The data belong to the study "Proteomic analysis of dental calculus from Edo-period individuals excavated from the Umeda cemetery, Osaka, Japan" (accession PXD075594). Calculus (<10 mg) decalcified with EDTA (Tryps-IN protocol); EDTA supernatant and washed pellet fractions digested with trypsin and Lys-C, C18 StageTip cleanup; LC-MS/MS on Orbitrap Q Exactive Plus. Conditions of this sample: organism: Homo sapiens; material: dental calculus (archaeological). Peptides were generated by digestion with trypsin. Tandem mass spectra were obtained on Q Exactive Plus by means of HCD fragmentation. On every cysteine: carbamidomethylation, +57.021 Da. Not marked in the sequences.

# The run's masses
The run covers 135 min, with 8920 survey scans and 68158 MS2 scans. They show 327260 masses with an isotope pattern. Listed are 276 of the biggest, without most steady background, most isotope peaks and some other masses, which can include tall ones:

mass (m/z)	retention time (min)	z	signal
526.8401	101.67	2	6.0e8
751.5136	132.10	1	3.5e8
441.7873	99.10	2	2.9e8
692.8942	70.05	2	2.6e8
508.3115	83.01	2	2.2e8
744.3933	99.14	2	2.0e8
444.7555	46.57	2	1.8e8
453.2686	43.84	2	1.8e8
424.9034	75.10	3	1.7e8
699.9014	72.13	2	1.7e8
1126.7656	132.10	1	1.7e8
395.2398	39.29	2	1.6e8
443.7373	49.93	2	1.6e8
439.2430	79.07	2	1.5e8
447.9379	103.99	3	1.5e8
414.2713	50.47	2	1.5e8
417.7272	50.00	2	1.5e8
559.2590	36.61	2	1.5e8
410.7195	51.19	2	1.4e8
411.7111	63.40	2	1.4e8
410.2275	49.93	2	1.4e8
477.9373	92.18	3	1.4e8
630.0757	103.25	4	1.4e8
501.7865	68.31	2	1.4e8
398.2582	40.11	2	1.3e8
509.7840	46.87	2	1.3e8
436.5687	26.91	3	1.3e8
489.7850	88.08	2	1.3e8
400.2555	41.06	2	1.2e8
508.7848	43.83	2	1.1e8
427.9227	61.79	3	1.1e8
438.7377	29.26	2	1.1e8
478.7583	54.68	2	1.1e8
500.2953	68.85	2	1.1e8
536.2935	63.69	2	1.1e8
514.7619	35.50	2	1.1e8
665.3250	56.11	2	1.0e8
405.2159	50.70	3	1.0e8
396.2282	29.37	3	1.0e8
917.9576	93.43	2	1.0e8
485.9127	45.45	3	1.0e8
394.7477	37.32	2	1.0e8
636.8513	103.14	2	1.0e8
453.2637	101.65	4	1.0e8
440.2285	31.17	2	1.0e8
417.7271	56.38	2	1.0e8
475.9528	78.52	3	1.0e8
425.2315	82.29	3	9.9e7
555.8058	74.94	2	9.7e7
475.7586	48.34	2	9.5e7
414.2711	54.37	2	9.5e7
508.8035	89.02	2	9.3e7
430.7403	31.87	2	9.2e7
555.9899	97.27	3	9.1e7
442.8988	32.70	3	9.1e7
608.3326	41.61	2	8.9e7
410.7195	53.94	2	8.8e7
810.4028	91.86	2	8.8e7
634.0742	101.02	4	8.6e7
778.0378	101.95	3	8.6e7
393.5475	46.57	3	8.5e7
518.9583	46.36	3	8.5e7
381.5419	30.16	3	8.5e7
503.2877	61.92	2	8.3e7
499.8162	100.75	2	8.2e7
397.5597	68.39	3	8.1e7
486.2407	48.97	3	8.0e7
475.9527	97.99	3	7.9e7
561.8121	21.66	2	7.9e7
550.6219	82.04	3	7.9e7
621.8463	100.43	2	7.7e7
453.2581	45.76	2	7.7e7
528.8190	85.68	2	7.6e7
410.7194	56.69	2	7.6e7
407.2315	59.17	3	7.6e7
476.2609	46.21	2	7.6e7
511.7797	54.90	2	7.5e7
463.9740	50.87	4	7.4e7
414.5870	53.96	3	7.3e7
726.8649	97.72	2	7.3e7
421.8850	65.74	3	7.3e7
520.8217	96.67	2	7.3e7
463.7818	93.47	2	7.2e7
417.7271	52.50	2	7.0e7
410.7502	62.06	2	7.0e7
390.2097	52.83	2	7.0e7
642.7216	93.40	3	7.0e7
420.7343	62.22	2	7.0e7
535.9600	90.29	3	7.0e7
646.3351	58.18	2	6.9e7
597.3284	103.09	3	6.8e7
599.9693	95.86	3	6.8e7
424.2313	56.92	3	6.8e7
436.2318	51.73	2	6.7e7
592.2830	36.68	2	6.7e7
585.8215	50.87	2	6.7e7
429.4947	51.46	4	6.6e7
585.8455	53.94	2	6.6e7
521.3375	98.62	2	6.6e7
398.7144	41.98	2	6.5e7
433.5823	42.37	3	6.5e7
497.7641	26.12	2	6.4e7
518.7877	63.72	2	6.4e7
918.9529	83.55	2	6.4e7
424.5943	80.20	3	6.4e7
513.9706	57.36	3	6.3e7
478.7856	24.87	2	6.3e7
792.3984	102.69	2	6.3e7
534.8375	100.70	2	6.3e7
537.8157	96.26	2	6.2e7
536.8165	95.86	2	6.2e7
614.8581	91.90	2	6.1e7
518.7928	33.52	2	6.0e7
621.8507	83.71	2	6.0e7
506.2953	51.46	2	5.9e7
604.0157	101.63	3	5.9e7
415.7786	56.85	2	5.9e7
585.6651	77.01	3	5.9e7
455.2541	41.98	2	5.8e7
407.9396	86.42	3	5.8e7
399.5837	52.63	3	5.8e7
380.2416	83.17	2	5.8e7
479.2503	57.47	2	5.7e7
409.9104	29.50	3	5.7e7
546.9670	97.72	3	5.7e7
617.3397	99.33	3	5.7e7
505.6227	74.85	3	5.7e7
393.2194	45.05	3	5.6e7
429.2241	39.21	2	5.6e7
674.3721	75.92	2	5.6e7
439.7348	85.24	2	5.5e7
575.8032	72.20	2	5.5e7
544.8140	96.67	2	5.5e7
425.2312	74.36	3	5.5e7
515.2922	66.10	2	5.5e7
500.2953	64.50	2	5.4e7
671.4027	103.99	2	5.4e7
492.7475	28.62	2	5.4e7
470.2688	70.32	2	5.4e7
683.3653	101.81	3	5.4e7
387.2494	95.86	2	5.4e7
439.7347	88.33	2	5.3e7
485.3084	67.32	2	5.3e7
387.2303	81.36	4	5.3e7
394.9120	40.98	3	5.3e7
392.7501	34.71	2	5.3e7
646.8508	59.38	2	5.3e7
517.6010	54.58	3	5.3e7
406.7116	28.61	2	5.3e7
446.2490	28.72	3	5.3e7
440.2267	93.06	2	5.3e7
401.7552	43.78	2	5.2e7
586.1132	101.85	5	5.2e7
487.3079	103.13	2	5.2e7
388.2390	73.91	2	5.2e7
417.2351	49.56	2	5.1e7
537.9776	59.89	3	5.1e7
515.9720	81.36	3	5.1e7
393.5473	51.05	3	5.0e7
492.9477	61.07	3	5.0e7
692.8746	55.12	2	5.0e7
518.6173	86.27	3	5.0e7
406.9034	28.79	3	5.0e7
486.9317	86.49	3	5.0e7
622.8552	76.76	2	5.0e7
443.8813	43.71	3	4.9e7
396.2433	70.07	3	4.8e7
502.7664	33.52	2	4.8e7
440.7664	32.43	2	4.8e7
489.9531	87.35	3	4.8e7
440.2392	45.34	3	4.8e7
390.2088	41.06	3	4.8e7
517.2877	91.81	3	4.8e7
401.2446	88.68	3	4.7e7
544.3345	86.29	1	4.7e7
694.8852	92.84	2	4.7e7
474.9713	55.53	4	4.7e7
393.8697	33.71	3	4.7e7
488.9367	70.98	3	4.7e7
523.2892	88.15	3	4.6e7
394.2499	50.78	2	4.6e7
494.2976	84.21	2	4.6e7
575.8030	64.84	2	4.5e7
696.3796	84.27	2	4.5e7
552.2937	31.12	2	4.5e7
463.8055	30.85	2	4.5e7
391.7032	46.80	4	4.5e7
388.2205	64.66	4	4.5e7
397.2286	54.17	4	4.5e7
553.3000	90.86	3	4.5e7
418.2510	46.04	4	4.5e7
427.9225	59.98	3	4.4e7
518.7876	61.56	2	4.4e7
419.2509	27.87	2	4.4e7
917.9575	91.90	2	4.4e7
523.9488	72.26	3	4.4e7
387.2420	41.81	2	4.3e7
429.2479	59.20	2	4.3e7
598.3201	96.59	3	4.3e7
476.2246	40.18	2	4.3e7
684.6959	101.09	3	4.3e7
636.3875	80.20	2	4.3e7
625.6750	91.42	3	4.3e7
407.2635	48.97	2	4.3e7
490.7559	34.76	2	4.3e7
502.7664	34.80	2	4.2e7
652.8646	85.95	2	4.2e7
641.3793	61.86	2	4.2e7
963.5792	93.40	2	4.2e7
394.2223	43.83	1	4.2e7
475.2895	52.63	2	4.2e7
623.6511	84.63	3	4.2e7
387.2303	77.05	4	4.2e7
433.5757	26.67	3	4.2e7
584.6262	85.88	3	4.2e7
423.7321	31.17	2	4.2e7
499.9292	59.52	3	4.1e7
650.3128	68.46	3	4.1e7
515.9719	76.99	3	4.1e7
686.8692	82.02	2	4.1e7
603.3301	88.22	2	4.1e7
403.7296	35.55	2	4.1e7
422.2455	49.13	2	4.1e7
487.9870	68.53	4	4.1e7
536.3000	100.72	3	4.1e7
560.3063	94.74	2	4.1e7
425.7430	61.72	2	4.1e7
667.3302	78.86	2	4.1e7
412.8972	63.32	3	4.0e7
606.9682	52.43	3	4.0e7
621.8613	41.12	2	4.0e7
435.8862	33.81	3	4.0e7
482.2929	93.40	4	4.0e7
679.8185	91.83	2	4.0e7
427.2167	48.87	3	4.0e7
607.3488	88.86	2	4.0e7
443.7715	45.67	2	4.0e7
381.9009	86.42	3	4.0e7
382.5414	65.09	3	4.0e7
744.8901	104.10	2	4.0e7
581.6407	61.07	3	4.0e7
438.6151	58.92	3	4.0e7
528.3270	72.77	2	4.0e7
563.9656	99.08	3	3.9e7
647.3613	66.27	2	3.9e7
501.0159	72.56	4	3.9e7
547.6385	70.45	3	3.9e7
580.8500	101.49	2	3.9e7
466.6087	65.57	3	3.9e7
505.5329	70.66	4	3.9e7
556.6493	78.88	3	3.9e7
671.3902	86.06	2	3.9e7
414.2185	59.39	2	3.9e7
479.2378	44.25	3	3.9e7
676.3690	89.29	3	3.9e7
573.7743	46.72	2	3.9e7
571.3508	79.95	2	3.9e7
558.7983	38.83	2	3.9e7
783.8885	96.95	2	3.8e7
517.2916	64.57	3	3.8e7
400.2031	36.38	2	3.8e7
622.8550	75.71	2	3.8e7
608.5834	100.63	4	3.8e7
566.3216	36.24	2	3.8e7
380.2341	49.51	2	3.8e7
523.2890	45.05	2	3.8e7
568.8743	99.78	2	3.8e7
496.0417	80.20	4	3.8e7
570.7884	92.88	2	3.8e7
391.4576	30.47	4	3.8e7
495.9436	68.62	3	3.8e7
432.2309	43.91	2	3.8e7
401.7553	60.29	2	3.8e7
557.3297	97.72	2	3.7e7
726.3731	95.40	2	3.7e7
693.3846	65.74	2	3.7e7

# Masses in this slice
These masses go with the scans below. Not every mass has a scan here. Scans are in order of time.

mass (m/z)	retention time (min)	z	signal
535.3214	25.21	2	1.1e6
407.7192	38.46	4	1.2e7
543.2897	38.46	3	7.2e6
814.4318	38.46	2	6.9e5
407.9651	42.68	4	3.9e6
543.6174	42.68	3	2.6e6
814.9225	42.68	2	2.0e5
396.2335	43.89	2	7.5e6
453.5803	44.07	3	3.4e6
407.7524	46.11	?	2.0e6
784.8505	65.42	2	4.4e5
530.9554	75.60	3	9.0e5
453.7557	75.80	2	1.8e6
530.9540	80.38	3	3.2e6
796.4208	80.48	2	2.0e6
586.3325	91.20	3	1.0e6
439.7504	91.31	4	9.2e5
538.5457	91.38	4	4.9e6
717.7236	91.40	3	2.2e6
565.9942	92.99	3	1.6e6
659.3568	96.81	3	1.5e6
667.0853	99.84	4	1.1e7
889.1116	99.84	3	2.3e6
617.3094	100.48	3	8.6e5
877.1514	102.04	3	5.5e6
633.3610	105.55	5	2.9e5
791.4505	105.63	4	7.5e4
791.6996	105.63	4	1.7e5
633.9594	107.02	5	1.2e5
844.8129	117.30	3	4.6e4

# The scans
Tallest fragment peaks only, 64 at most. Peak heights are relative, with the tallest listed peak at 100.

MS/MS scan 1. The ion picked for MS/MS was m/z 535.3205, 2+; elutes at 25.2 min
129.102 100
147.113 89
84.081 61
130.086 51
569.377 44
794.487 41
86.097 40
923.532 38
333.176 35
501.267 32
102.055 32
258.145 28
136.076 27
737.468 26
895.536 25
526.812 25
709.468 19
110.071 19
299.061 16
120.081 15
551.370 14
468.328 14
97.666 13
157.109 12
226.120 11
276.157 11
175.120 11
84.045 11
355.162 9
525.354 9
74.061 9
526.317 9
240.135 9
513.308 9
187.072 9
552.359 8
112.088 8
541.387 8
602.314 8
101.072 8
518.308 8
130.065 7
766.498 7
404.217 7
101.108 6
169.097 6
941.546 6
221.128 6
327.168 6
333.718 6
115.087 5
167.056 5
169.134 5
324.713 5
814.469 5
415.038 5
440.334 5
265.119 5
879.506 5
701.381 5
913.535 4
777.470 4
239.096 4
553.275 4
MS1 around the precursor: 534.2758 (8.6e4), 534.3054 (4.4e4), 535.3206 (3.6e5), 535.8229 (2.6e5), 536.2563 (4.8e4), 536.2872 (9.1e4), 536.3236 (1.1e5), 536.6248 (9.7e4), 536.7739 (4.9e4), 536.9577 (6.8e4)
Identified fragments:
147.113 y1 +K
276.157 y2 +E
333.176 y3 +G
404.217 y4 +A
501.267 y5 +P
602.314 y6 +T
701.381 y7 +V
814.469 y8 +I
913.535 y9 +V
468.328 b4
569.377 b5 +T
333.718 b6++ +P
737.468 b7 +A
794.487 b8 +G
923.532 b9 +E
129.102 y1-H2O
130.086 y1-NH3
258.145 y2-H2O
551.370 b5-H2O
324.713 b6-H2O++
777.470 b8-NH3
440.334 a4
709.468 a7
766.498 a8
895.536 a9
526.317 p-H2O++
526.812 p-NH3++
169.097 int. PA
187.072 int. GE
226.120 int. PAG
327.168 int. TPAG
355.162 int. PAGE
74.061 Imm-T
84.045 Imm-E-H2O
84.081 Imm-K-NH3
86.097 Imm-L/I
101.108 Imm-K
102.055 Imm-E
112.088 Imm-R-NH3
Proposed peptide: RVIVTPAGEK
Assignment confidence: confident

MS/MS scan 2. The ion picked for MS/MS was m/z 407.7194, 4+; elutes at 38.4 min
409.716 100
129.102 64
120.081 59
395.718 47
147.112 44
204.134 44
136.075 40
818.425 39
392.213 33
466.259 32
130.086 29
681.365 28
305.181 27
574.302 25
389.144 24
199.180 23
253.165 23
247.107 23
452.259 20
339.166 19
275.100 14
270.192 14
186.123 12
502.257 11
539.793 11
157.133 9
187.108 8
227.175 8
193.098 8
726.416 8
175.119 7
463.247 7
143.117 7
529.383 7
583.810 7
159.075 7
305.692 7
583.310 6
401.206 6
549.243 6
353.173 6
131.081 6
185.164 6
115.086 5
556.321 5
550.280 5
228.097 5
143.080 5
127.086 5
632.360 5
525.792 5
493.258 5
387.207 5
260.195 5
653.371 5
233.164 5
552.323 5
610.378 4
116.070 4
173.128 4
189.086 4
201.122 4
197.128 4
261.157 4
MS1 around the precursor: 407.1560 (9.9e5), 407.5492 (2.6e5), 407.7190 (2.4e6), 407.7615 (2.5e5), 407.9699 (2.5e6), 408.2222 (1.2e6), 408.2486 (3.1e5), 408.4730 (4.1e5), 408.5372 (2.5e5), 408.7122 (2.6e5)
Identified fragments:
147.112 y1 +K
204.134 y2 +G
305.181 y3 +T
392.213 y4 +S
463.247 y5 +A
550.280 y6 +S
270.192 b2 +IR
552.323 b5 +PGQ
681.365 b6 +E
818.425 b7 +H
409.716 b7++
466.259 b8++ +I
539.793 b9++ +F
583.310 b10++ +S
129.102 y1-H2O
130.086 y1-NH3
186.123 y2-H2O
187.108 y2-NH3
253.165 b2-NH3
127.086 b2-NH3++
175.119 b3-H2O++
401.206 b7-NH3++
574.302 b10-H2O++
653.371 a6
131.081 int. SA-CO
159.075 int. SA
189.086 int. ST
233.164 int. IF-CO
261.157 int. IF
549.243 int. PGQEH
120.081 Imm-F
583.810 b10++ M+1
Proposed peptide: IRPGQEHIFSASTGK
Assignment confidence: confident

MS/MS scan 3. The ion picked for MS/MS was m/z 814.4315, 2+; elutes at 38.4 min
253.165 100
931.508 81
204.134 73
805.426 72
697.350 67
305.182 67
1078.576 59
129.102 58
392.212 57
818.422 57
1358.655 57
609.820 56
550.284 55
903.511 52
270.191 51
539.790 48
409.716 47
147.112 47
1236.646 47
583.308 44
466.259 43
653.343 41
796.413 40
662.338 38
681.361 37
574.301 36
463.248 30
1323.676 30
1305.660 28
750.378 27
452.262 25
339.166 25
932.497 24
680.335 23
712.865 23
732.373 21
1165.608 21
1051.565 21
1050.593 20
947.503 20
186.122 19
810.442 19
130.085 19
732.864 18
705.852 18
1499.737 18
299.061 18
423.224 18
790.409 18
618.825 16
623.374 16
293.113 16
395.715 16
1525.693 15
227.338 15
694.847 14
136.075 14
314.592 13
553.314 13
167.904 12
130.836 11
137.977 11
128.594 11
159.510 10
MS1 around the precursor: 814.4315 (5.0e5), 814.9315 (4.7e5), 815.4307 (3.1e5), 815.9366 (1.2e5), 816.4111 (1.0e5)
The same neutral mass as scan 2, in a different charge state and at about the same time. Recurring here: that scan's b9++, b10++, y1, y2, y3, y4, y5 and y6.
Identified fragments:
147.112 y1 +K
204.134 y2 +G
305.182 y3 +T
392.212 y4 +S
463.248 y5 +A
550.284 y6 +S
697.350 y7 +F
810.442 y8 +I
1358.655 y13
270.191 b2 +IR
681.361 b6
818.422 b7 +H
409.716 b7++
931.508 b8 +I
466.259 b8++
1078.576 b9 +F
539.790 b9++
1165.608 b10 +S
583.308 b10++
1236.646 b11 +A
618.825 b11++
1323.676 b12 +S
662.338 b12++
712.865 b13++ +T
129.102 y1-H2O
130.085 y1-NH3
186.122 y2-H2O
253.165 b2-NH3
574.301 b10-H2O++
609.820 b11-H2O++
1305.660 b12-H2O
653.343 b12-H2O++
732.373 b14-H2O++
732.864 b14-NH3++
903.511 a8
805.426 p-H2O++
Proposed peptide: IRPGQEHIFSASTGK
Assignment confidence: confident

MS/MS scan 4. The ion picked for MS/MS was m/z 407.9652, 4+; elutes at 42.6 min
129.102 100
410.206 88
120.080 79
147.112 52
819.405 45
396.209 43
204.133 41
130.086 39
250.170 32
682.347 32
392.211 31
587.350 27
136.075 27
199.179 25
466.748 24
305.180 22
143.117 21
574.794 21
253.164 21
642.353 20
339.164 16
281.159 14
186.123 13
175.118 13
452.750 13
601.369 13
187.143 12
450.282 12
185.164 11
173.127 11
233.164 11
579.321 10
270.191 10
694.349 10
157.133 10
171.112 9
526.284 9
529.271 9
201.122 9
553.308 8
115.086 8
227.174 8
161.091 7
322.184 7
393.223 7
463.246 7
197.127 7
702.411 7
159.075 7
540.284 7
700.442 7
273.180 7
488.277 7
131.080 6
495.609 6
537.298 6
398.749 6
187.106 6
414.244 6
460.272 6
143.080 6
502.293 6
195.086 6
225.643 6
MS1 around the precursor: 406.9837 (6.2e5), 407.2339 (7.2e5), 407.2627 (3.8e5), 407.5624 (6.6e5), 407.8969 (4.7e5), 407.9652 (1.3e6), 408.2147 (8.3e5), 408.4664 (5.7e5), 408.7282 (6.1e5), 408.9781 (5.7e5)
Against scan 2, the neutral mass is about 0.98 Da heavier. The peaks in common include that scan's b2, y1, y2, y3, y4 and y5. Shifted by that mass, divided by the ion's charge: that scan's b5 to 553.308, b6 to 682.347, b7 to 819.405, b7++ to 410.206, b8++ to 466.748.
Identified fragments:
147.112 y1 +K
204.133 y2 +G
305.180 y3 +T
392.211 y4 +S
463.246 y5 +A
270.191 b2 +IR
553.308 b5 +PGQ[+0.9840]
682.347 b6 +E
819.405 b7 +H
410.206 b7++
466.748 b8++ +I
540.284 b9++ +F
129.102 y1-H2O
130.086 y1-NH3
186.123 y2-H2O
187.106 y2-NH3
253.164 b2-NH3
175.118 b3-H2O++
574.794 b10-H2O++
131.080 int. SA-CO
159.075 int. SA
120.080 Imm-F
Proposed peptide: IRPGQ[+0.9840]EHIFSASTGK
Assignment confidence: probable

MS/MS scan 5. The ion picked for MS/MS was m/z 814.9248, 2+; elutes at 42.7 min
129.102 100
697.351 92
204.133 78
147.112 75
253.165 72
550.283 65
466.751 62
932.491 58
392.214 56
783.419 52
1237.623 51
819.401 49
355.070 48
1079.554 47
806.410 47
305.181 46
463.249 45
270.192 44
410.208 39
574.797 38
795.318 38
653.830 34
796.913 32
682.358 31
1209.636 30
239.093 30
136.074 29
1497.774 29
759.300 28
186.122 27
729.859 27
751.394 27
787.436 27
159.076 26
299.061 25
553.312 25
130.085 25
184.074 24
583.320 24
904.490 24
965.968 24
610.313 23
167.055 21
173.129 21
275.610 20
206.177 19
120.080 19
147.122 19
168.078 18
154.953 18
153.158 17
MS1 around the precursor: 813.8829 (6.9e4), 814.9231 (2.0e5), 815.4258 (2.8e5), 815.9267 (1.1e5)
Same neutral mass as scan 4, at another charge and at about the same time. The peaks in common include scan 4's b7, b7++, b8++, y1, y2, y3, y4 and y5.
Identified fragments:
147.112 y1 +K
204.133 y2 +G
305.181 y3 +T
392.214 y4 +S
463.249 y5 +A
550.283 y6 +S
697.351 y7 +F
270.192 b2 +IR
553.312 b5 +PGQ[+0.9840]
682.358 b6 +E
819.401 b7 +H
410.208 b7++
932.491 b8 +I
466.751 b8++
1079.554 b9 +F
1237.623 b11 +SA
129.102 y1-H2O
130.085 y1-NH3
186.122 y2-H2O
253.165 b2-NH3
574.797 b10-H2O++
610.313 b11-H2O++
653.830 b12-H2O++
1209.636 a11
806.410 p-NH3++
159.076 int. SA
120.080 Imm-F
Proposed peptide: IRPGQ[+0.9840]EHIFSASTGK
Assignment confidence: probable

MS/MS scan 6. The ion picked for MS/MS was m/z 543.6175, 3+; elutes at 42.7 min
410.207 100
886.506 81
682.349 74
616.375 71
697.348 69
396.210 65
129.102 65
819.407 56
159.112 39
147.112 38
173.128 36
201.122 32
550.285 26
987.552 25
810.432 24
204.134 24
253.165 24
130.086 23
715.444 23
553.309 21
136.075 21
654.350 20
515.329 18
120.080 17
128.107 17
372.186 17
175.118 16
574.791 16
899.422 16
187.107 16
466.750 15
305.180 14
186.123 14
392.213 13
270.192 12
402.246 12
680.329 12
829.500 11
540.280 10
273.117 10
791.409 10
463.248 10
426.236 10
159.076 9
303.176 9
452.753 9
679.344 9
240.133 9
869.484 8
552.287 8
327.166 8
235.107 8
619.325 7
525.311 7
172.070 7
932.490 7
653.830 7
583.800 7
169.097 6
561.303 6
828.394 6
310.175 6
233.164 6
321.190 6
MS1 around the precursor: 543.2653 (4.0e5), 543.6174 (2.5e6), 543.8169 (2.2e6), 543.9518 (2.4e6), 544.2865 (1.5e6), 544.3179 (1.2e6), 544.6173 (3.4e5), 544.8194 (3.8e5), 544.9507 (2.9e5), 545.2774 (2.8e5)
Same neutral mass as scan 4, at another charge and at about the same time. The peaks in common include scan 4's b7++, b8++, b9++, y1, y2, y3, y4 and y5.
Identified fragments:
147.112 y1 +K
204.134 y2 +G
305.180 y3 +T
392.213 y4 +S
463.248 y5 +A
550.285 y6 +S
697.348 y7 +F
810.432 y8 +I
680.329 y13++
270.192 b2 +IR
553.309 b5 +PGQ[+0.9840]
682.349 b6 +E
819.407 b7 +H
410.207 b7++
932.490 b8 +I
466.750 b8++
540.280 b9++ +F
583.800 b10++ +S
129.102 y1-H2O
130.086 y1-NH3
186.123 y2-H2O
187.107 y2-NH3
679.344 y7-H2O
253.165 b2-NH3
175.118 b3-H2O++
574.791 b10-H2O++
653.830 b12-H2O++
525.311 a5
654.350 a6
791.409 a7
159.076 int. SA
235.107 int. FS
120.080 Imm-F
Proposed peptide: IRPGQ[+0.9840]EHIFSASTGK
Assignment confidence: probable

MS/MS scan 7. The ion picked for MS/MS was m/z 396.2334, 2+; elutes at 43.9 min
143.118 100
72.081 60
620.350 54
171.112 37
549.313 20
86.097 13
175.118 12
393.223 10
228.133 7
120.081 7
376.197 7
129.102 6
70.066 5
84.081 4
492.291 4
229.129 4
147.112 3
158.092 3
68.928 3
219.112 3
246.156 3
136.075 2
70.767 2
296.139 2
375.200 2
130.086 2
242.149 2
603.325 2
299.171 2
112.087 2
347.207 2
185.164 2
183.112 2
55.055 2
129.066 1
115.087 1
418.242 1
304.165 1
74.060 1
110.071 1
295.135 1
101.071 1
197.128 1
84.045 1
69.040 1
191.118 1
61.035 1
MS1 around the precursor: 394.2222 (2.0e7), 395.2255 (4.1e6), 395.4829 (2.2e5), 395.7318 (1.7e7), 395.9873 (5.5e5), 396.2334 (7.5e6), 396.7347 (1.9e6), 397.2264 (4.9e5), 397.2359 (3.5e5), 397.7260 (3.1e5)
Identified fragments:
175.118 y1 +R
246.156 y2 +A
393.223 y3 +F
492.291 y4 +V
549.313 y5 +G
620.350 y6 +A
171.112 b2 +AV
242.149 b3 +A
299.171 b4 +G
158.092 y1-NH3
229.129 y2-NH3
376.197 y3-NH3
603.325 y6-NH3
143.118 a2
101.071 int. AG-CO
129.066 int. AG
191.118 int. FA-CO
219.112 int. FA
228.133 int. VAG
304.165 int. GVF
375.200 int. AGVF
72.081 Imm-V
112.087 Imm-R-NH3
120.081 Imm-F
Proposed peptide: AVAGVFAR via the M+1 peak
Assignment confidence: confident

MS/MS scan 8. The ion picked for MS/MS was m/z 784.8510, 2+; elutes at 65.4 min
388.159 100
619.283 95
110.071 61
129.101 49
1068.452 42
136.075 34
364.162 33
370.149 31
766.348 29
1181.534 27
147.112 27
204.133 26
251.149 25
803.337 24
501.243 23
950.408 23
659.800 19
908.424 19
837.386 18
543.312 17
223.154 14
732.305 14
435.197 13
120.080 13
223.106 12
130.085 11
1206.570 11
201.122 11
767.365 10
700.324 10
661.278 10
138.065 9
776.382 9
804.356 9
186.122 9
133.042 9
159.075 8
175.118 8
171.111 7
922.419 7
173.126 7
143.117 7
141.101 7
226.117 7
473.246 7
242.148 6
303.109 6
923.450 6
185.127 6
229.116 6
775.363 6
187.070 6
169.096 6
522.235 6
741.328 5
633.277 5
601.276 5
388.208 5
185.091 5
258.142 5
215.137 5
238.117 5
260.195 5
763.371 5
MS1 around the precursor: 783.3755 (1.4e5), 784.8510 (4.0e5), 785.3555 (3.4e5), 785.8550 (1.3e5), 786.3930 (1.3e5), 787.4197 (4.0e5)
Identified fragments:
147.112 y1 +K
204.133 y2 +G
364.162 y3 +C
435.197 y4 +A
522.235 y5 +S
619.283 y6 +P
766.348 y7 +F
837.386 y8 +A
908.424 y9 +A
1068.452 y10 +C
1181.534 y11 +L
659.800 y12++ +H
741.328 y13++ +Y
388.159 b3 +SYH
501.243 b4 +L
661.278 b5 +C
732.305 b6 +A
803.337 b7 +A
950.408 b8 +F
129.101 y1-H2O
130.085 y1-NH3
186.122 y2-H2O
601.276 y6-H2O
370.149 b3-H2O
223.106 a2
473.246 a4
633.277 a5
922.419 a8
159.075 int. SA
185.091 int. PS
223.154 int. HL-CO
251.149 int. HL
303.109 int. CAA
110.071 Imm-H
120.080 Imm-F
133.042 Imm-C(cam)
136.075 Imm-Y
Proposed peptide: SYHLCAAFPSACGK
Assignment confidence: likely
Other candidates: SYHICAAFPSACGK, unlikely
Leucine and isoleucine cannot be told apart here.

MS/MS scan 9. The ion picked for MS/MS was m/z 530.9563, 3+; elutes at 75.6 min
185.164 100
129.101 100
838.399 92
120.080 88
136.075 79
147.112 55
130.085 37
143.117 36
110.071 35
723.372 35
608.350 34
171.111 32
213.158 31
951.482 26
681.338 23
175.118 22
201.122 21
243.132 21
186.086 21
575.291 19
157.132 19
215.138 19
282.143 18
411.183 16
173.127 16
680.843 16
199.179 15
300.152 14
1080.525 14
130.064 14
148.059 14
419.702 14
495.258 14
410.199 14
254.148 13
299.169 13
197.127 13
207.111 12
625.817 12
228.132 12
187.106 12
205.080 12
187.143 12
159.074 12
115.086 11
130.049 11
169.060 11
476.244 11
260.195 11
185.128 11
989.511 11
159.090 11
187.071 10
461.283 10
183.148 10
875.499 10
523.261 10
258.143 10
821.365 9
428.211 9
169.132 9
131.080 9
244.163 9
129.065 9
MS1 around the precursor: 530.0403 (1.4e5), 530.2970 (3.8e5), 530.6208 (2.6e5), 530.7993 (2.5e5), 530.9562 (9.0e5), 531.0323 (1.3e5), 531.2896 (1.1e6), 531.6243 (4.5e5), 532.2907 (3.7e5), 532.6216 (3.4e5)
Identified fragments:
147.112 y1 +K
461.283 y4 +SRA
608.350 y5 +F
723.372 y6 +D
838.399 y7 +D
419.702 y7++
951.482 y8 +I
476.244 y8++
1080.525 y9 +E
625.817 y11++ +GL
213.158 b2 +IV
129.101 y1-H2O
130.085 y1-NH3
201.122 y2-NH3
821.365 y7-NH3
680.843 y12-H2O++
681.338 y12-NH3++
185.164 a2
143.117 int. GL-CO
171.111 int. GL
186.086 int. QG
215.138 int. LE-CO
228.132 int. VQ
243.132 int. LE
282.143 int. GLE-H2O
299.169 int. QGL
300.152 int. GLE
428.211 int. QGLE
120.080 Imm-F
Proposed peptide: IVQGLEIDDFSRAK
Assignment confidence: confident

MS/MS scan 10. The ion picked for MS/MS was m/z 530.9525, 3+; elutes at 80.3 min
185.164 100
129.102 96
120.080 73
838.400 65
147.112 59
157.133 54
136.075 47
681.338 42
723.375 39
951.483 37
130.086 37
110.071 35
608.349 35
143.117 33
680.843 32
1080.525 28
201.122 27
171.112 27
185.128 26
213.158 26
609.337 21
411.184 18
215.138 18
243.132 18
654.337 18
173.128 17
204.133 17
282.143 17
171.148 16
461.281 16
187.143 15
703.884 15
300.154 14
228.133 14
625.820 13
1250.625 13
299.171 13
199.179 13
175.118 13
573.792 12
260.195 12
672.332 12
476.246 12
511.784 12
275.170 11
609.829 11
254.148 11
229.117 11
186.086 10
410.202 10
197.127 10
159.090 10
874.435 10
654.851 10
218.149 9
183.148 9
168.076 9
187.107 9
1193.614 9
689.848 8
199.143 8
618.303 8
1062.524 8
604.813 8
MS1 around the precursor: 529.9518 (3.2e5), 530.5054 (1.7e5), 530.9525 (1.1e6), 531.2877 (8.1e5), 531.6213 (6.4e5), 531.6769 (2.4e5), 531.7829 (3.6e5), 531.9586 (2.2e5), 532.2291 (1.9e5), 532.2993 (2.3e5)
Same precursor as scan 9, but 5 min later. Shared peaks include that scan's y4, y5, y6, y7, y8, y8++, y9 and y11++.
Identified fragments:
147.112 y1 +K
218.149 y2 +A
461.281 y4 +SR
608.349 y5 +F
723.375 y6 +D
838.400 y7 +D
951.483 y8 +I
476.246 y8++
1080.525 y9 +E
1193.614 y10 +L
1250.625 y11 +G
625.820 y11++
689.848 y12++ +Q
213.158 b2 +IV
129.102 y1-H2O
130.086 y1-NH3
201.122 y2-NH3
1062.524 y9-H2O
680.843 y12-H2O++
681.338 y12-NH3++
185.164 a2
143.117 int. GL-CO
171.112 int. GL
186.086 int. QG
215.138 int. LE-CO
228.133 int. VQ
229.117 int. ID
243.132 int. LE
282.143 int. GLE-H2O
299.171 int. QGL
300.154 int. GLE
120.080 Imm-F
Proposed peptide: IVQGLEIDDFSRAK
Assignment confidence: confident

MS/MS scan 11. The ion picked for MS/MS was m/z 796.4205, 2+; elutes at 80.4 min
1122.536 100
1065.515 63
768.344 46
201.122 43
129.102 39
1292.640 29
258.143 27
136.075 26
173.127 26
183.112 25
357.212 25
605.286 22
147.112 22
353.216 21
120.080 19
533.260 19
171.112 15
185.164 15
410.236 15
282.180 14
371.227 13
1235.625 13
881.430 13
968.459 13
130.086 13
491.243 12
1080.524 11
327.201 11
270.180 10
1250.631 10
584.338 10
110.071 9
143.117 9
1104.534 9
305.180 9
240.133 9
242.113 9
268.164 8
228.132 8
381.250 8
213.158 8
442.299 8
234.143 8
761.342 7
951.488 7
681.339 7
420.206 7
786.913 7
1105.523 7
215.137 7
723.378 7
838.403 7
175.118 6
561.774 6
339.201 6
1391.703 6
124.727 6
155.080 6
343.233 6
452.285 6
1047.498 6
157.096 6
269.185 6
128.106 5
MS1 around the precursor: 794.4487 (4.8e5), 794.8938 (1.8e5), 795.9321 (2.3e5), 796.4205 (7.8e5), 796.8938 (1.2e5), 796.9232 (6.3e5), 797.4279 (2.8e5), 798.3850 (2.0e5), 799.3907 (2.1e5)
Against scan 9, the neutral mass is about 0.98 Da heavier. The peaks in common include scan 9's b2, y1, y6, y7, y8 and y9.
Identified fragments:
147.112 y1 +K
723.378 y6
838.403 y7 +D
951.488 y8 +I
1080.524 y9 +E
1250.631 y11 +GL
213.158 b2 +IV
129.102 y1-H2O
130.086 y1-NH3
201.122 y2-NH3
681.339 y12-H2O++
185.164 a2
120.080 Imm-F
Proposed peptide: IVQ[+0.9840]GLEIDDFSRAK
Assignment confidence: probable
Other candidates: IVQGLEIDDFSRAK via the M+1 peak, unlikely
The extra dalton could be deamidation or an isotope peak.

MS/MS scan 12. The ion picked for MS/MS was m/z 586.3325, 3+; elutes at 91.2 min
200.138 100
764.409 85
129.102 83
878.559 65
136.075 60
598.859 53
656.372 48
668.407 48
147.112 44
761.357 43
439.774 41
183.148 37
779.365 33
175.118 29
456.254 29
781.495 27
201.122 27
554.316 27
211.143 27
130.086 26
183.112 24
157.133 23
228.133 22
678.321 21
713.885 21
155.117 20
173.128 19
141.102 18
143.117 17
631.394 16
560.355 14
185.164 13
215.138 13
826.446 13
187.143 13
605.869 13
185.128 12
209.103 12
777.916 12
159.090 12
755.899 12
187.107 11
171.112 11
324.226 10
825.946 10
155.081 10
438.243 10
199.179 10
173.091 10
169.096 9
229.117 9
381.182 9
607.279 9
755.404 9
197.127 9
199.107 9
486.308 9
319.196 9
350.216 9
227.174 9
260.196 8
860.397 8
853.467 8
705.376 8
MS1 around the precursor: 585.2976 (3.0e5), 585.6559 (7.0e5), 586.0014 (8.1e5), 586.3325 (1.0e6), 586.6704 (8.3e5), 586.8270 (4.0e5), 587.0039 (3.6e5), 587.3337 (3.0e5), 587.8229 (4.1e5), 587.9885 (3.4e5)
Identified fragments:
147.112 y1 +K
319.196 y3 +AT
456.254 y4 +H
668.407 y6 +LV
781.495 y7 +L
439.774 y8++ +P
607.279 b4
678.321 b5 +A
779.365 b6 +T
129.102 y1-H2O
130.086 y1-NH3
438.243 y4-H2O
761.357 b6-H2O
381.182 b6-H2O++
324.226 int. PLL
350.216 int. LVH
560.355 int. PLLVH
136.075 Imm-Y
159.090 Imm-W
Proposed peptide: KWEYATVPLLVHATK via the M+1 peak
Assignment confidence: confident

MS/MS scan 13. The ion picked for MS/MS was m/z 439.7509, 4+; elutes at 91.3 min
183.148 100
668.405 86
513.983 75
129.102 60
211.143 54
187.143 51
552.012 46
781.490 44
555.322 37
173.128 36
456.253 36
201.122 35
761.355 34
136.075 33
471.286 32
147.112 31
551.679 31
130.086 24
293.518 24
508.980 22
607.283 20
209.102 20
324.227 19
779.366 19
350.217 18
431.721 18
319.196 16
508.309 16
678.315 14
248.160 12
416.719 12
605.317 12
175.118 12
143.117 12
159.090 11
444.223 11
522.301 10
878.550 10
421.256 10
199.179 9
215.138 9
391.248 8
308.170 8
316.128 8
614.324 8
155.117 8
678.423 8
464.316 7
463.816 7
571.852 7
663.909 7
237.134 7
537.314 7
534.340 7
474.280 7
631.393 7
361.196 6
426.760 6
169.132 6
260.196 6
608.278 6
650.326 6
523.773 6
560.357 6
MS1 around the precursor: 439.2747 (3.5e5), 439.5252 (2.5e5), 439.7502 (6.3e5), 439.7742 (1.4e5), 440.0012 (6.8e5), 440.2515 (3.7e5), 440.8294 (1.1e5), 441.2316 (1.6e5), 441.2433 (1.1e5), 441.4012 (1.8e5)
Identified fragments:
147.112 y1 +K
248.160 y2 +T
319.196 y3 +A
456.253 y4 +H
555.322 y5 +V
668.405 y6 +L
781.490 y7 +L
391.248 y7++
878.550 y8 +P
293.518 y8+++
444.223 b3 +KWE
607.283 b4 +Y
678.315 b5 +A
779.366 b6 +T
129.102 y1-H2O
130.086 y1-NH3
537.314 y5-H2O
761.355 b6-H2O
650.326 a5
308.170 int. VHA
324.227 int. PLL
350.217 int. LVH
421.256 int. LVHA
631.393 int. PLLVHA
136.075 Imm-Y
159.090 Imm-W
Proposed peptide: KWEYATVPLLVHATK
Assignment confidence: confident

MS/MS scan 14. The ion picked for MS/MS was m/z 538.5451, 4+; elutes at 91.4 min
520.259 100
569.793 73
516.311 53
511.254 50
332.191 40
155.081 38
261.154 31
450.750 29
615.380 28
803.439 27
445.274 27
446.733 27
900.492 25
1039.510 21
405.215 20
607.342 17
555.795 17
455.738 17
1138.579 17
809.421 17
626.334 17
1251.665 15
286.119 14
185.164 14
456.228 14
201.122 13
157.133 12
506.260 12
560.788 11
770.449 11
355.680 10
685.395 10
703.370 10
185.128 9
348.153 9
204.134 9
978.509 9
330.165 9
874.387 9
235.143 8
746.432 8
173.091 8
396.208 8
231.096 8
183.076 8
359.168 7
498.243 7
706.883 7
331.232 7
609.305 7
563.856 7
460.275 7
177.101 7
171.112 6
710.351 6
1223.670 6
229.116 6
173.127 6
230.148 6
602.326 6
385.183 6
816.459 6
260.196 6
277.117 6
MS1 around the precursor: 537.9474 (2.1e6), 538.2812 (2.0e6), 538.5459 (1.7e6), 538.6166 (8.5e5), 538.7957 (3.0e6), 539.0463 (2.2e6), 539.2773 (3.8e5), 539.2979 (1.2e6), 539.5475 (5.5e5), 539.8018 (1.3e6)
Identified fragments:
204.134 y2 +GK
261.154 y3 +G
332.191 y4 +A
445.274 y5 +I
516.311 y6 +A
615.380 y7 +V
803.439 y9 +GM
900.492 y10 +P
450.750 y10++
609.305 b5
710.351 b6 +T
355.680 b6++
809.421 b7 +V
405.215 b7++
455.738 b8++ +T
1039.510 b9 +E
520.259 b9++
1138.579 b10 +V
569.793 b10++
1251.665 b11 +I
626.334 b11++
703.370 b13++ +PG
1223.670 y13-H2O
396.208 b7-H2O++
446.733 b8-H2O++
511.254 b9-H2O++
560.788 b10-H2O++
155.081 int. PG
157.133 int. AI-CO
171.112 int. VA
173.127 int. TV-CO
185.128 int. AI
201.122 int. TV
229.116 int. EV
231.096 int. TE
286.119 int. PGM
330.165 int. VTE
456.228 int. PGMVA
Proposed peptide: VSREHTVTEVIPGMVAIAGGK
Assignment confidence: confident

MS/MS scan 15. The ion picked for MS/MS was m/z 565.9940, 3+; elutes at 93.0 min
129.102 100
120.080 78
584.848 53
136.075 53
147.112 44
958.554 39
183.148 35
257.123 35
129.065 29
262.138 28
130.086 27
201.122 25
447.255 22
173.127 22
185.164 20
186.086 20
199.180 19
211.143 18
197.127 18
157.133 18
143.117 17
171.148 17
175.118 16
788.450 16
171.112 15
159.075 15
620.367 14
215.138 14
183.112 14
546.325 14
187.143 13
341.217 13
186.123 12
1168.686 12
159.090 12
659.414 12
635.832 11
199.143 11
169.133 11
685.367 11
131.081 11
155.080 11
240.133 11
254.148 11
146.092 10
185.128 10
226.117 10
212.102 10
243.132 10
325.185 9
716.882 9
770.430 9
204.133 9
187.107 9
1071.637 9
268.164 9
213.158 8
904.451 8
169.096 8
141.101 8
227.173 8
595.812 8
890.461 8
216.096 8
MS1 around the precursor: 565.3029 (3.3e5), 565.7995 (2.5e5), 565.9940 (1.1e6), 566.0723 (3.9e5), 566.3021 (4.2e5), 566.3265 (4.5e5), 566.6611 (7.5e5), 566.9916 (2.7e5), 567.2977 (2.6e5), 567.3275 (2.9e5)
Identified fragments:
147.112 y1 +K
262.138 y2 +D
447.255 y4 +GK
546.325 y5 +V
788.450 y7 +EL
958.554 y9 +GL
1071.637 y10 +I
1168.686 y11 +P
584.848 y11++
620.367 y12++ +A
129.065 b2 +AG
257.123 b3 +Q
129.102 y1-H2O
130.086 y1-NH3
187.107 y3-NH3++
770.430 y7-H2O
268.164 int. PIG
Proposed peptide: AGQLSAPIGLELVGKDK
Assignment confidence: confident

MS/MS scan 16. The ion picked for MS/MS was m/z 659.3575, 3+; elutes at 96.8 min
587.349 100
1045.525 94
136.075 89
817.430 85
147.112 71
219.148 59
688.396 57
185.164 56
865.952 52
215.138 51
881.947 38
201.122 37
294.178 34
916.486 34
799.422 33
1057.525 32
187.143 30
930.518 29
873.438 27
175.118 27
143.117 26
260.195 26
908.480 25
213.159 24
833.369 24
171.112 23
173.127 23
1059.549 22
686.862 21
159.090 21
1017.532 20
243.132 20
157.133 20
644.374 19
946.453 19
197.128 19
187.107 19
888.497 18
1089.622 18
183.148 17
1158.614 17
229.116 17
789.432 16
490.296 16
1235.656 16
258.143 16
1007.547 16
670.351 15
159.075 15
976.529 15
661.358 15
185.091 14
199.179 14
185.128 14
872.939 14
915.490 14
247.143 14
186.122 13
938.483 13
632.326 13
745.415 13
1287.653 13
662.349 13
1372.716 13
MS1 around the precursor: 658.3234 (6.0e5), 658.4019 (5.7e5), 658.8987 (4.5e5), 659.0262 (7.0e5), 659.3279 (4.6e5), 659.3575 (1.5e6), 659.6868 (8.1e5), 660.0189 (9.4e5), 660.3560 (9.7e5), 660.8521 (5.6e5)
Identified fragments:
175.118 y1 +R
490.296 y4 +TLT
587.349 y5 +P
294.178 y5++
688.396 y6 +T
930.518 y8 +IE
881.947 y15++
938.483 y16++ +L
213.159 b2 +VL
670.351 b6
916.486 b8 +FV
1045.525 b9 +E
1158.614 b10 +I
1287.653 b11 +E
186.122 y3-H2O++
872.939 y15-H2O++
873.438 y15-NH3++
185.164 a2
1017.532 a9
143.117 int. LG-CO
171.112 int. LG
187.143 int. TL-CO
197.128 int. TL-H2O
201.122 int. VE-CO
215.138 int. TL
219.148 int. FV-CO
229.116 int. VE
243.132 int. EI
247.143 int. FV
Proposed peptide: VLGERDFVEIETPTLTR via the M+1 peak
Assignment confidence: confident

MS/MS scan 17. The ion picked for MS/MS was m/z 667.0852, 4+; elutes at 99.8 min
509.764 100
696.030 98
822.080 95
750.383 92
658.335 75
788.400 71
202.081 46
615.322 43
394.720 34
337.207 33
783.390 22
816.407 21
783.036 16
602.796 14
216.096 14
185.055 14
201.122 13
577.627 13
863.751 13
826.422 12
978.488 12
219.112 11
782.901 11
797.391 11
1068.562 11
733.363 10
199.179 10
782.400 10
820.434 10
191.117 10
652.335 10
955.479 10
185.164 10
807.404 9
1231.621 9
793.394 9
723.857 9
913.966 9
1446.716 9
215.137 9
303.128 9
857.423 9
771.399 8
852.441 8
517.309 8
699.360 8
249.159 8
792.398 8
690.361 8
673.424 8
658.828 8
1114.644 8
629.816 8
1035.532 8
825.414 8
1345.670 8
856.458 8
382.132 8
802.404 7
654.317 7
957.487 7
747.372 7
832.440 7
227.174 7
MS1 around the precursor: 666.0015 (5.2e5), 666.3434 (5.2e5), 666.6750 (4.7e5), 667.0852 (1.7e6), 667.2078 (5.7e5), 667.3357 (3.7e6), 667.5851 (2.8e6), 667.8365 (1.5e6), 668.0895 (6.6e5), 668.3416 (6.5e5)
Identified fragments:
517.309 y5
337.207 y6++ +R
394.720 y7++ +D
509.764 y9++ +TE
602.796 y11++ +AD
1446.716 y13 +EL
723.857 y13++
577.627 y15+++ +QR
615.322 y16+++ +L
658.335 y17+++ +E
696.030 y18+++ +L
750.383 y19+++ +Y
788.400 y20+++ +N
822.080 y21+++ +T
202.081 b2 +SN
303.128 b3 +T
771.399 y7-NH3
793.394 y14-NH3++
857.423 y15-NH3++
913.966 y16-NH3++
978.488 y17-NH3++
185.055 b2-NH3
216.096 int. NT
Proposed peptide: SNTNYLELQRELADTEDRIAASR
Assignment confidence: confident

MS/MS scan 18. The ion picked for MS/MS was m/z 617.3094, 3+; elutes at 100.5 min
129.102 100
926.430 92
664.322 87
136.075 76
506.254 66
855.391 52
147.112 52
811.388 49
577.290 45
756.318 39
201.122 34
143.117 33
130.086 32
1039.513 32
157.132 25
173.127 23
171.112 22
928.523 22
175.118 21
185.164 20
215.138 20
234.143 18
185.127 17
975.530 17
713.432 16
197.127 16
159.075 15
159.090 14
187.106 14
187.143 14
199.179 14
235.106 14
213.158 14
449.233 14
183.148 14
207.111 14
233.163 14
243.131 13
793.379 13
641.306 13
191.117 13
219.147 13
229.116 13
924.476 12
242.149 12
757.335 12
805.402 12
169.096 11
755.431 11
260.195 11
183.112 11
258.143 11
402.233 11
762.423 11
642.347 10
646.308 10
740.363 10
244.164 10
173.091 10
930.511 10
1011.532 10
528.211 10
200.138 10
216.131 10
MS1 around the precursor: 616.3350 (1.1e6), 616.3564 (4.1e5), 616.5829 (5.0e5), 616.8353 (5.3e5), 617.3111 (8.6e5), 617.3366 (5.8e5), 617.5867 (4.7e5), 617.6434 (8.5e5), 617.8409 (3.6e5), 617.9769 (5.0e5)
Identified fragments:
147.112 y1 +K
234.143 y2 +S
449.233 y5 +GGT
506.254 y6 +G
577.290 y7 +A
664.322 y8 +S
811.388 y9 +F
924.476 y10 +L
528.211 b5
641.306 b6 +I
855.391 b8 +DV
926.430 b9 +A
1039.513 b10 +L
129.102 y1-H2O
130.086 y1-NH3
216.131 y2-H2O
646.308 y8-H2O
793.379 y9-H2O
159.075 a2
143.117 int. GI-CO
157.132 int. AL-CO
171.112 int. GI
185.127 int. AL
201.122 int. ID-CO
207.111 int. FS-CO
229.116 int. ID
235.106 int. FS
Proposed peptide: ADFHGIDVALFSAGGGTSK
Assignment confidence: confident

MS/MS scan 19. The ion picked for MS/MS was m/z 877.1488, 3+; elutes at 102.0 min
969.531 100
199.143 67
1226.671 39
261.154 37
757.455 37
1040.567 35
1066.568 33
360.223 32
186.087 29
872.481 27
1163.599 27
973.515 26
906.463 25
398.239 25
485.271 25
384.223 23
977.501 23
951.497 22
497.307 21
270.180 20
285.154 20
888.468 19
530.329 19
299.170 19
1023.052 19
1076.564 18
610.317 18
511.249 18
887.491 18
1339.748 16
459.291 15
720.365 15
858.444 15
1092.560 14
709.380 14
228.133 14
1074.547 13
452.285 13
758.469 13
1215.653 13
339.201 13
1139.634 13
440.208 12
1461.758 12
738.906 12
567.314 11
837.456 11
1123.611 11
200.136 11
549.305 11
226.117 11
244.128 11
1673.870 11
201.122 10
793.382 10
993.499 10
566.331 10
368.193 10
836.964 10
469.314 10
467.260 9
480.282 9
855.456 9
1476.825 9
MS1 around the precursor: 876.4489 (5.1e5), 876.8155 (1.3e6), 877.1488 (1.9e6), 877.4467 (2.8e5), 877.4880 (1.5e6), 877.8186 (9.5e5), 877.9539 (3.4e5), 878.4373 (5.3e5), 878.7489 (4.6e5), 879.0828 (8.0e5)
Identified fragments:
261.154 y2 +NK
360.223 y3 +V
758.469 y7
199.143 b2 +VV
270.180 b3 +A
384.223 b4 +N
497.307 b5 +L
244.128 y2-NH3
969.531 y10-H2O
485.271 y10-H2O++
1040.567 y11-H2O
1139.634 y12-H2O
1226.671 y13-H2O
837.456 y17-H2O++
973.515 y20-H2O++
480.282 b5-NH3
469.314 a5
186.087 int. AN
200.136 int. NL-CO
226.117 int. PAG
228.133 int. NL
285.154 int. VAN
299.170 int. ANL
339.201 int. LPAG
398.239 int. VANL
Proposed peptide: VVANLPAGTNPNHVSVAGDGTIIAVNK via the M+1 peak
Assignment confidence: probable

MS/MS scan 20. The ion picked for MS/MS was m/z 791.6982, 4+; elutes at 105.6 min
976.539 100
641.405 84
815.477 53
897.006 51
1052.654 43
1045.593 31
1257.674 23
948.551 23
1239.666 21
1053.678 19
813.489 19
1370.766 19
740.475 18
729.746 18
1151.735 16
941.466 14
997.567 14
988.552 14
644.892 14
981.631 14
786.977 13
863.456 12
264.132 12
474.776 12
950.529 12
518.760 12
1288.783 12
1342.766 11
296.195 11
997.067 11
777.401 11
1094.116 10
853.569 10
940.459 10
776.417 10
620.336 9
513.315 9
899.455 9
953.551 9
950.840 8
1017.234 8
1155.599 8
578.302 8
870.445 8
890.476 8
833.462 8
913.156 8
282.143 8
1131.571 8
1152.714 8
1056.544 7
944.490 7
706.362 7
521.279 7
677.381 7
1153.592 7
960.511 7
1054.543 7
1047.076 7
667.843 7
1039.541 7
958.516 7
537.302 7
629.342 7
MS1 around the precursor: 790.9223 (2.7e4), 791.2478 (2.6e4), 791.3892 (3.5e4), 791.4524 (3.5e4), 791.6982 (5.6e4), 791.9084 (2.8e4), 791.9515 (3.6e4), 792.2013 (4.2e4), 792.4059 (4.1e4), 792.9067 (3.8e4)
Identified fragments:
641.405 y5
740.475 y6 +V
853.569 y7 +L
981.631 y8 +Q
1052.654 y9 +A
1151.735 y10 +V
1288.783 y11 +H
644.892 y11++
786.977 y15++
815.477 y16++ +G
897.006 y17++ +Y
953.551 y18++ +I
997.067 y19++ +S
1045.593 y20++ +P
1094.116 y21++ +P
729.746 y21+++
950.529 y26+++
1017.234 y28+++ +SL
813.489 b7
976.539 b8 +Y
537.302 b9++ +P
1257.674 b11 +PS
629.342 b11++
1370.766 b12 +I
1155.599 b22++
988.552 y19-NH3++
296.195 b3-H2O
1239.666 b11-H2O
620.336 b11-H2O++
677.381 b12-NH3++
1047.076 b20-H2O++
948.551 a8
1342.766 a12
264.132 int. PPS-H2O
282.143 int. PPS
997.567 y19++ M+1
Proposed peptide: LSLLTREYPPSIYGGAGVHVAQLVPQLRK via the M+1 peak
Assignment confidence: confident

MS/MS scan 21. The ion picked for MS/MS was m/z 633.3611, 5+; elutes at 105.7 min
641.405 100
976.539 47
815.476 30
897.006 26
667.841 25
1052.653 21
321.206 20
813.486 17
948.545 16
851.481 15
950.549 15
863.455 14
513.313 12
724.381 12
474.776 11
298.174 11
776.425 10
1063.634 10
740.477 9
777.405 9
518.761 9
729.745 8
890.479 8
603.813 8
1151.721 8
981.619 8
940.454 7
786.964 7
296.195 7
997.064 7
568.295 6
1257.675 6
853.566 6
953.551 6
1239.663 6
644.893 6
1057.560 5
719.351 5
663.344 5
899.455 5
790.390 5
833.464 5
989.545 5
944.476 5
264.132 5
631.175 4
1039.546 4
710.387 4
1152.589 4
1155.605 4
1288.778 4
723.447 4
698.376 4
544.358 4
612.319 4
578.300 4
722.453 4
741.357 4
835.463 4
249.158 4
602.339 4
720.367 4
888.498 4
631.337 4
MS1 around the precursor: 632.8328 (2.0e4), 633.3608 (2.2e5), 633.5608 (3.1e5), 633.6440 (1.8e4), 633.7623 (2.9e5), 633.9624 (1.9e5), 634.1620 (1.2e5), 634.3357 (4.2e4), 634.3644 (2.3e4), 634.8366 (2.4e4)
Identified fragments:
544.358 y4
641.405 y5 +P
321.206 y5++
740.477 y6 +V
853.566 y7 +L
981.619 y8 +Q
1052.653 y9 +A
1151.721 y10 +V
1288.778 y11 +H
644.893 y11++
786.964 y15++
815.476 y16++ +G
897.006 y17++ +Y
953.551 y18++ +I
997.064 y19++ +S
729.745 y21+++ +PP
813.486 b7
976.539 b8 +Y
1257.675 b11 +PPS
1155.605 b22++
723.447 y6-NH3
888.498 y17-NH3++
296.195 b3-H2O
1239.663 b11-H2O
948.545 a8
298.174 int. PSI
Proposed peptide: LSLLTREYPPSIYGGAGVHVAQLVPQLRK
Assignment confidence: confident

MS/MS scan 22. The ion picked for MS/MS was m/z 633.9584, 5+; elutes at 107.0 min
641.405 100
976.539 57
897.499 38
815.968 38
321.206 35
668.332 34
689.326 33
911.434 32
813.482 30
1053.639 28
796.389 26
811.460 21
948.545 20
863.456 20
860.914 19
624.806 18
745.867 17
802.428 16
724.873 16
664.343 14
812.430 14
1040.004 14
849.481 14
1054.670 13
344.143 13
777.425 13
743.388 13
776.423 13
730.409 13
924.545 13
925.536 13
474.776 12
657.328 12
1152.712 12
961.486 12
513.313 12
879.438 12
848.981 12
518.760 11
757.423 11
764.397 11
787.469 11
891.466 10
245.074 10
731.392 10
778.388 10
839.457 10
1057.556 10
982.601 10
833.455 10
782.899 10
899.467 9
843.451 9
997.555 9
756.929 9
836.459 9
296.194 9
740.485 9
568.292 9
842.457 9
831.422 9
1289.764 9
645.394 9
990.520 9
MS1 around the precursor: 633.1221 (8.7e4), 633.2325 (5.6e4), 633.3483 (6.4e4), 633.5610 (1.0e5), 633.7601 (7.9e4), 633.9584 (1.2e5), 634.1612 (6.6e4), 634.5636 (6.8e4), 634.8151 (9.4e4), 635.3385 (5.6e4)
Identified fragments:
641.405 y5
321.206 y5++
740.485 y6 +V
982.601 y8 +Q[+0.9840]L
1053.639 y9 +A
1152.712 y10 +V
1289.764 y11 +H
645.394 y11++
787.469 y15++
815.968 y16++ +G
897.499 y17++ +Y
997.555 y19++ +SI
813.482 b7
976.539 b8 +Y
296.194 b3-H2O
948.545 a8
Proposed peptide: LSLLTREYPPSIYGGAGVHVAQ[+0.9840]LVPQLRK via the M+2 peak
Assignment confidence: probable

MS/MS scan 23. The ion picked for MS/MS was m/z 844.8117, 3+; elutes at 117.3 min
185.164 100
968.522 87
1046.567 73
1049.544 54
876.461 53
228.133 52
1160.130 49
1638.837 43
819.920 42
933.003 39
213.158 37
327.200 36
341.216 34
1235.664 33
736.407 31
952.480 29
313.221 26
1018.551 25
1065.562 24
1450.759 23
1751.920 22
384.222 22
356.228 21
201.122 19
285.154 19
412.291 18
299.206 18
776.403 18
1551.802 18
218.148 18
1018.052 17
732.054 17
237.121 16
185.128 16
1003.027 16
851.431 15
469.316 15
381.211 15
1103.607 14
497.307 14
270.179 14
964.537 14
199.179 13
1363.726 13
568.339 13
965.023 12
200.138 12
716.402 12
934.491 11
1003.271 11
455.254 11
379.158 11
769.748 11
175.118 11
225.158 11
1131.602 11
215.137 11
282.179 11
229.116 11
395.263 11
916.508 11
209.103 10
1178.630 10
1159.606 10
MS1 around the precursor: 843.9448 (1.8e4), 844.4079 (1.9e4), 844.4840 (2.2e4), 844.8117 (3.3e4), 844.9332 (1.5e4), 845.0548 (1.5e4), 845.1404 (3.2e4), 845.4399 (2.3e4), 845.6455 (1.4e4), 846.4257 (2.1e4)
Identified fragments:
218.148 y2 +AK
381.211 y3 +Y
736.407 y6 +RQA
851.431 y7 +D
952.480 y8 +T
1065.562 y9 +L
1235.664 y11 +GL
1363.726 y12 +Q
1450.759 y13 +S
1551.802 y14 +T
776.403 y14++
1638.837 y15 +S
819.920 y15++
1751.920 y16 +I
876.461 y16++
933.003 y17++ +I
968.522 y18++ +A
1018.052 y19++ +V
1046.567 y20++ +G
1160.130 y23++ +GGL
213.158 b2 +VL
270.179 b3 +G
327.200 b4 +G
497.307 b6 +LG
200.138 y2-H2O
201.122 y2-NH3
185.164 a2
299.206 a4
185.128 int. AI
215.137 int. LT
228.133 int. LGG
285.154 int. GGLG
341.216 int. LGGL
1018.551 y19++ M+1
Proposed peptide: VLGGLGVAIISTSQGLLTDRQAYAK via the M+1 peak
Assignment confidence: confident

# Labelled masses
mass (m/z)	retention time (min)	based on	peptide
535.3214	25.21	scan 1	RVIVTPAGEK
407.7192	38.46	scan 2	IRPGQEHIFSASTGK
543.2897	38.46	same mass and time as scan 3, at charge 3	IRPGQEHIFSASTGK
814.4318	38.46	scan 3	IRPGQEHIFSASTGK
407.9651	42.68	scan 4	IRPGQ[+0.9840]EHIFSASTGK
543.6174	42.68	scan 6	IRPGQ[+0.9840]EHIFSASTGK
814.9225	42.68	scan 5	IRPGQ[+0.9840]EHIFSASTGK
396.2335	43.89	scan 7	AVAGVFAR via the M+1 peak
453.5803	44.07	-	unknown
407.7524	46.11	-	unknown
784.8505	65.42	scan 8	SYHLCAAFPSACGK (I or L uncertain)
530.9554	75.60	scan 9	IVQGLEIDDFSRAK
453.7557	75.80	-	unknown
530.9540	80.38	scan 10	IVQGLEIDDFSRAK
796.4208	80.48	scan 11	IVQ[+0.9840]GLEIDDFSRAK
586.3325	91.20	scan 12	KWEYATVPLLVHATK via the M+1 peak
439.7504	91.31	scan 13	KWEYATVPLLVHATK
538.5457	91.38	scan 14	VSREHTVTEVIPGMVAIAGGK
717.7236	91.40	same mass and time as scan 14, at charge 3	VSREHTVTEVIPGMVAIAGGK
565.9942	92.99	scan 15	AGQLSAPIGLELVGKDK
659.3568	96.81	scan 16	VLGERDFVEIETPTLTR via the M+1 peak
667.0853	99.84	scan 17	SNTNYLELQRELADTEDRIAASR
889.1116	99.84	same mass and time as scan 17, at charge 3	SNTNYLELQRELADTEDRIAASR
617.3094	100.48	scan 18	ADFHGIDVALFSAGGGTSK
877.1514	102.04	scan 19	VVANLPAGTNPNHVSVAGDGTIIAVNK via the M+1 peak
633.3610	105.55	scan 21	LSLLTREYPPSIYGGAGVHVAQLVPQLRK
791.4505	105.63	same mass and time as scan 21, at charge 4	LSLLTREYPPSIYGGAGVHVAQLVPQLRK
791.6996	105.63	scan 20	LSLLTREYPPSIYGGAGVHVAQLVPQLRK via the M+1 peak
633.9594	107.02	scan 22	LSLLTREYPPSIYGGAGVHVAQ[+0.9840]LVPQLRK via the M+2 peak
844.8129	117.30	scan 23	VLGGLGVAIISTSQGLLTDRQAYAK via the M+1 peak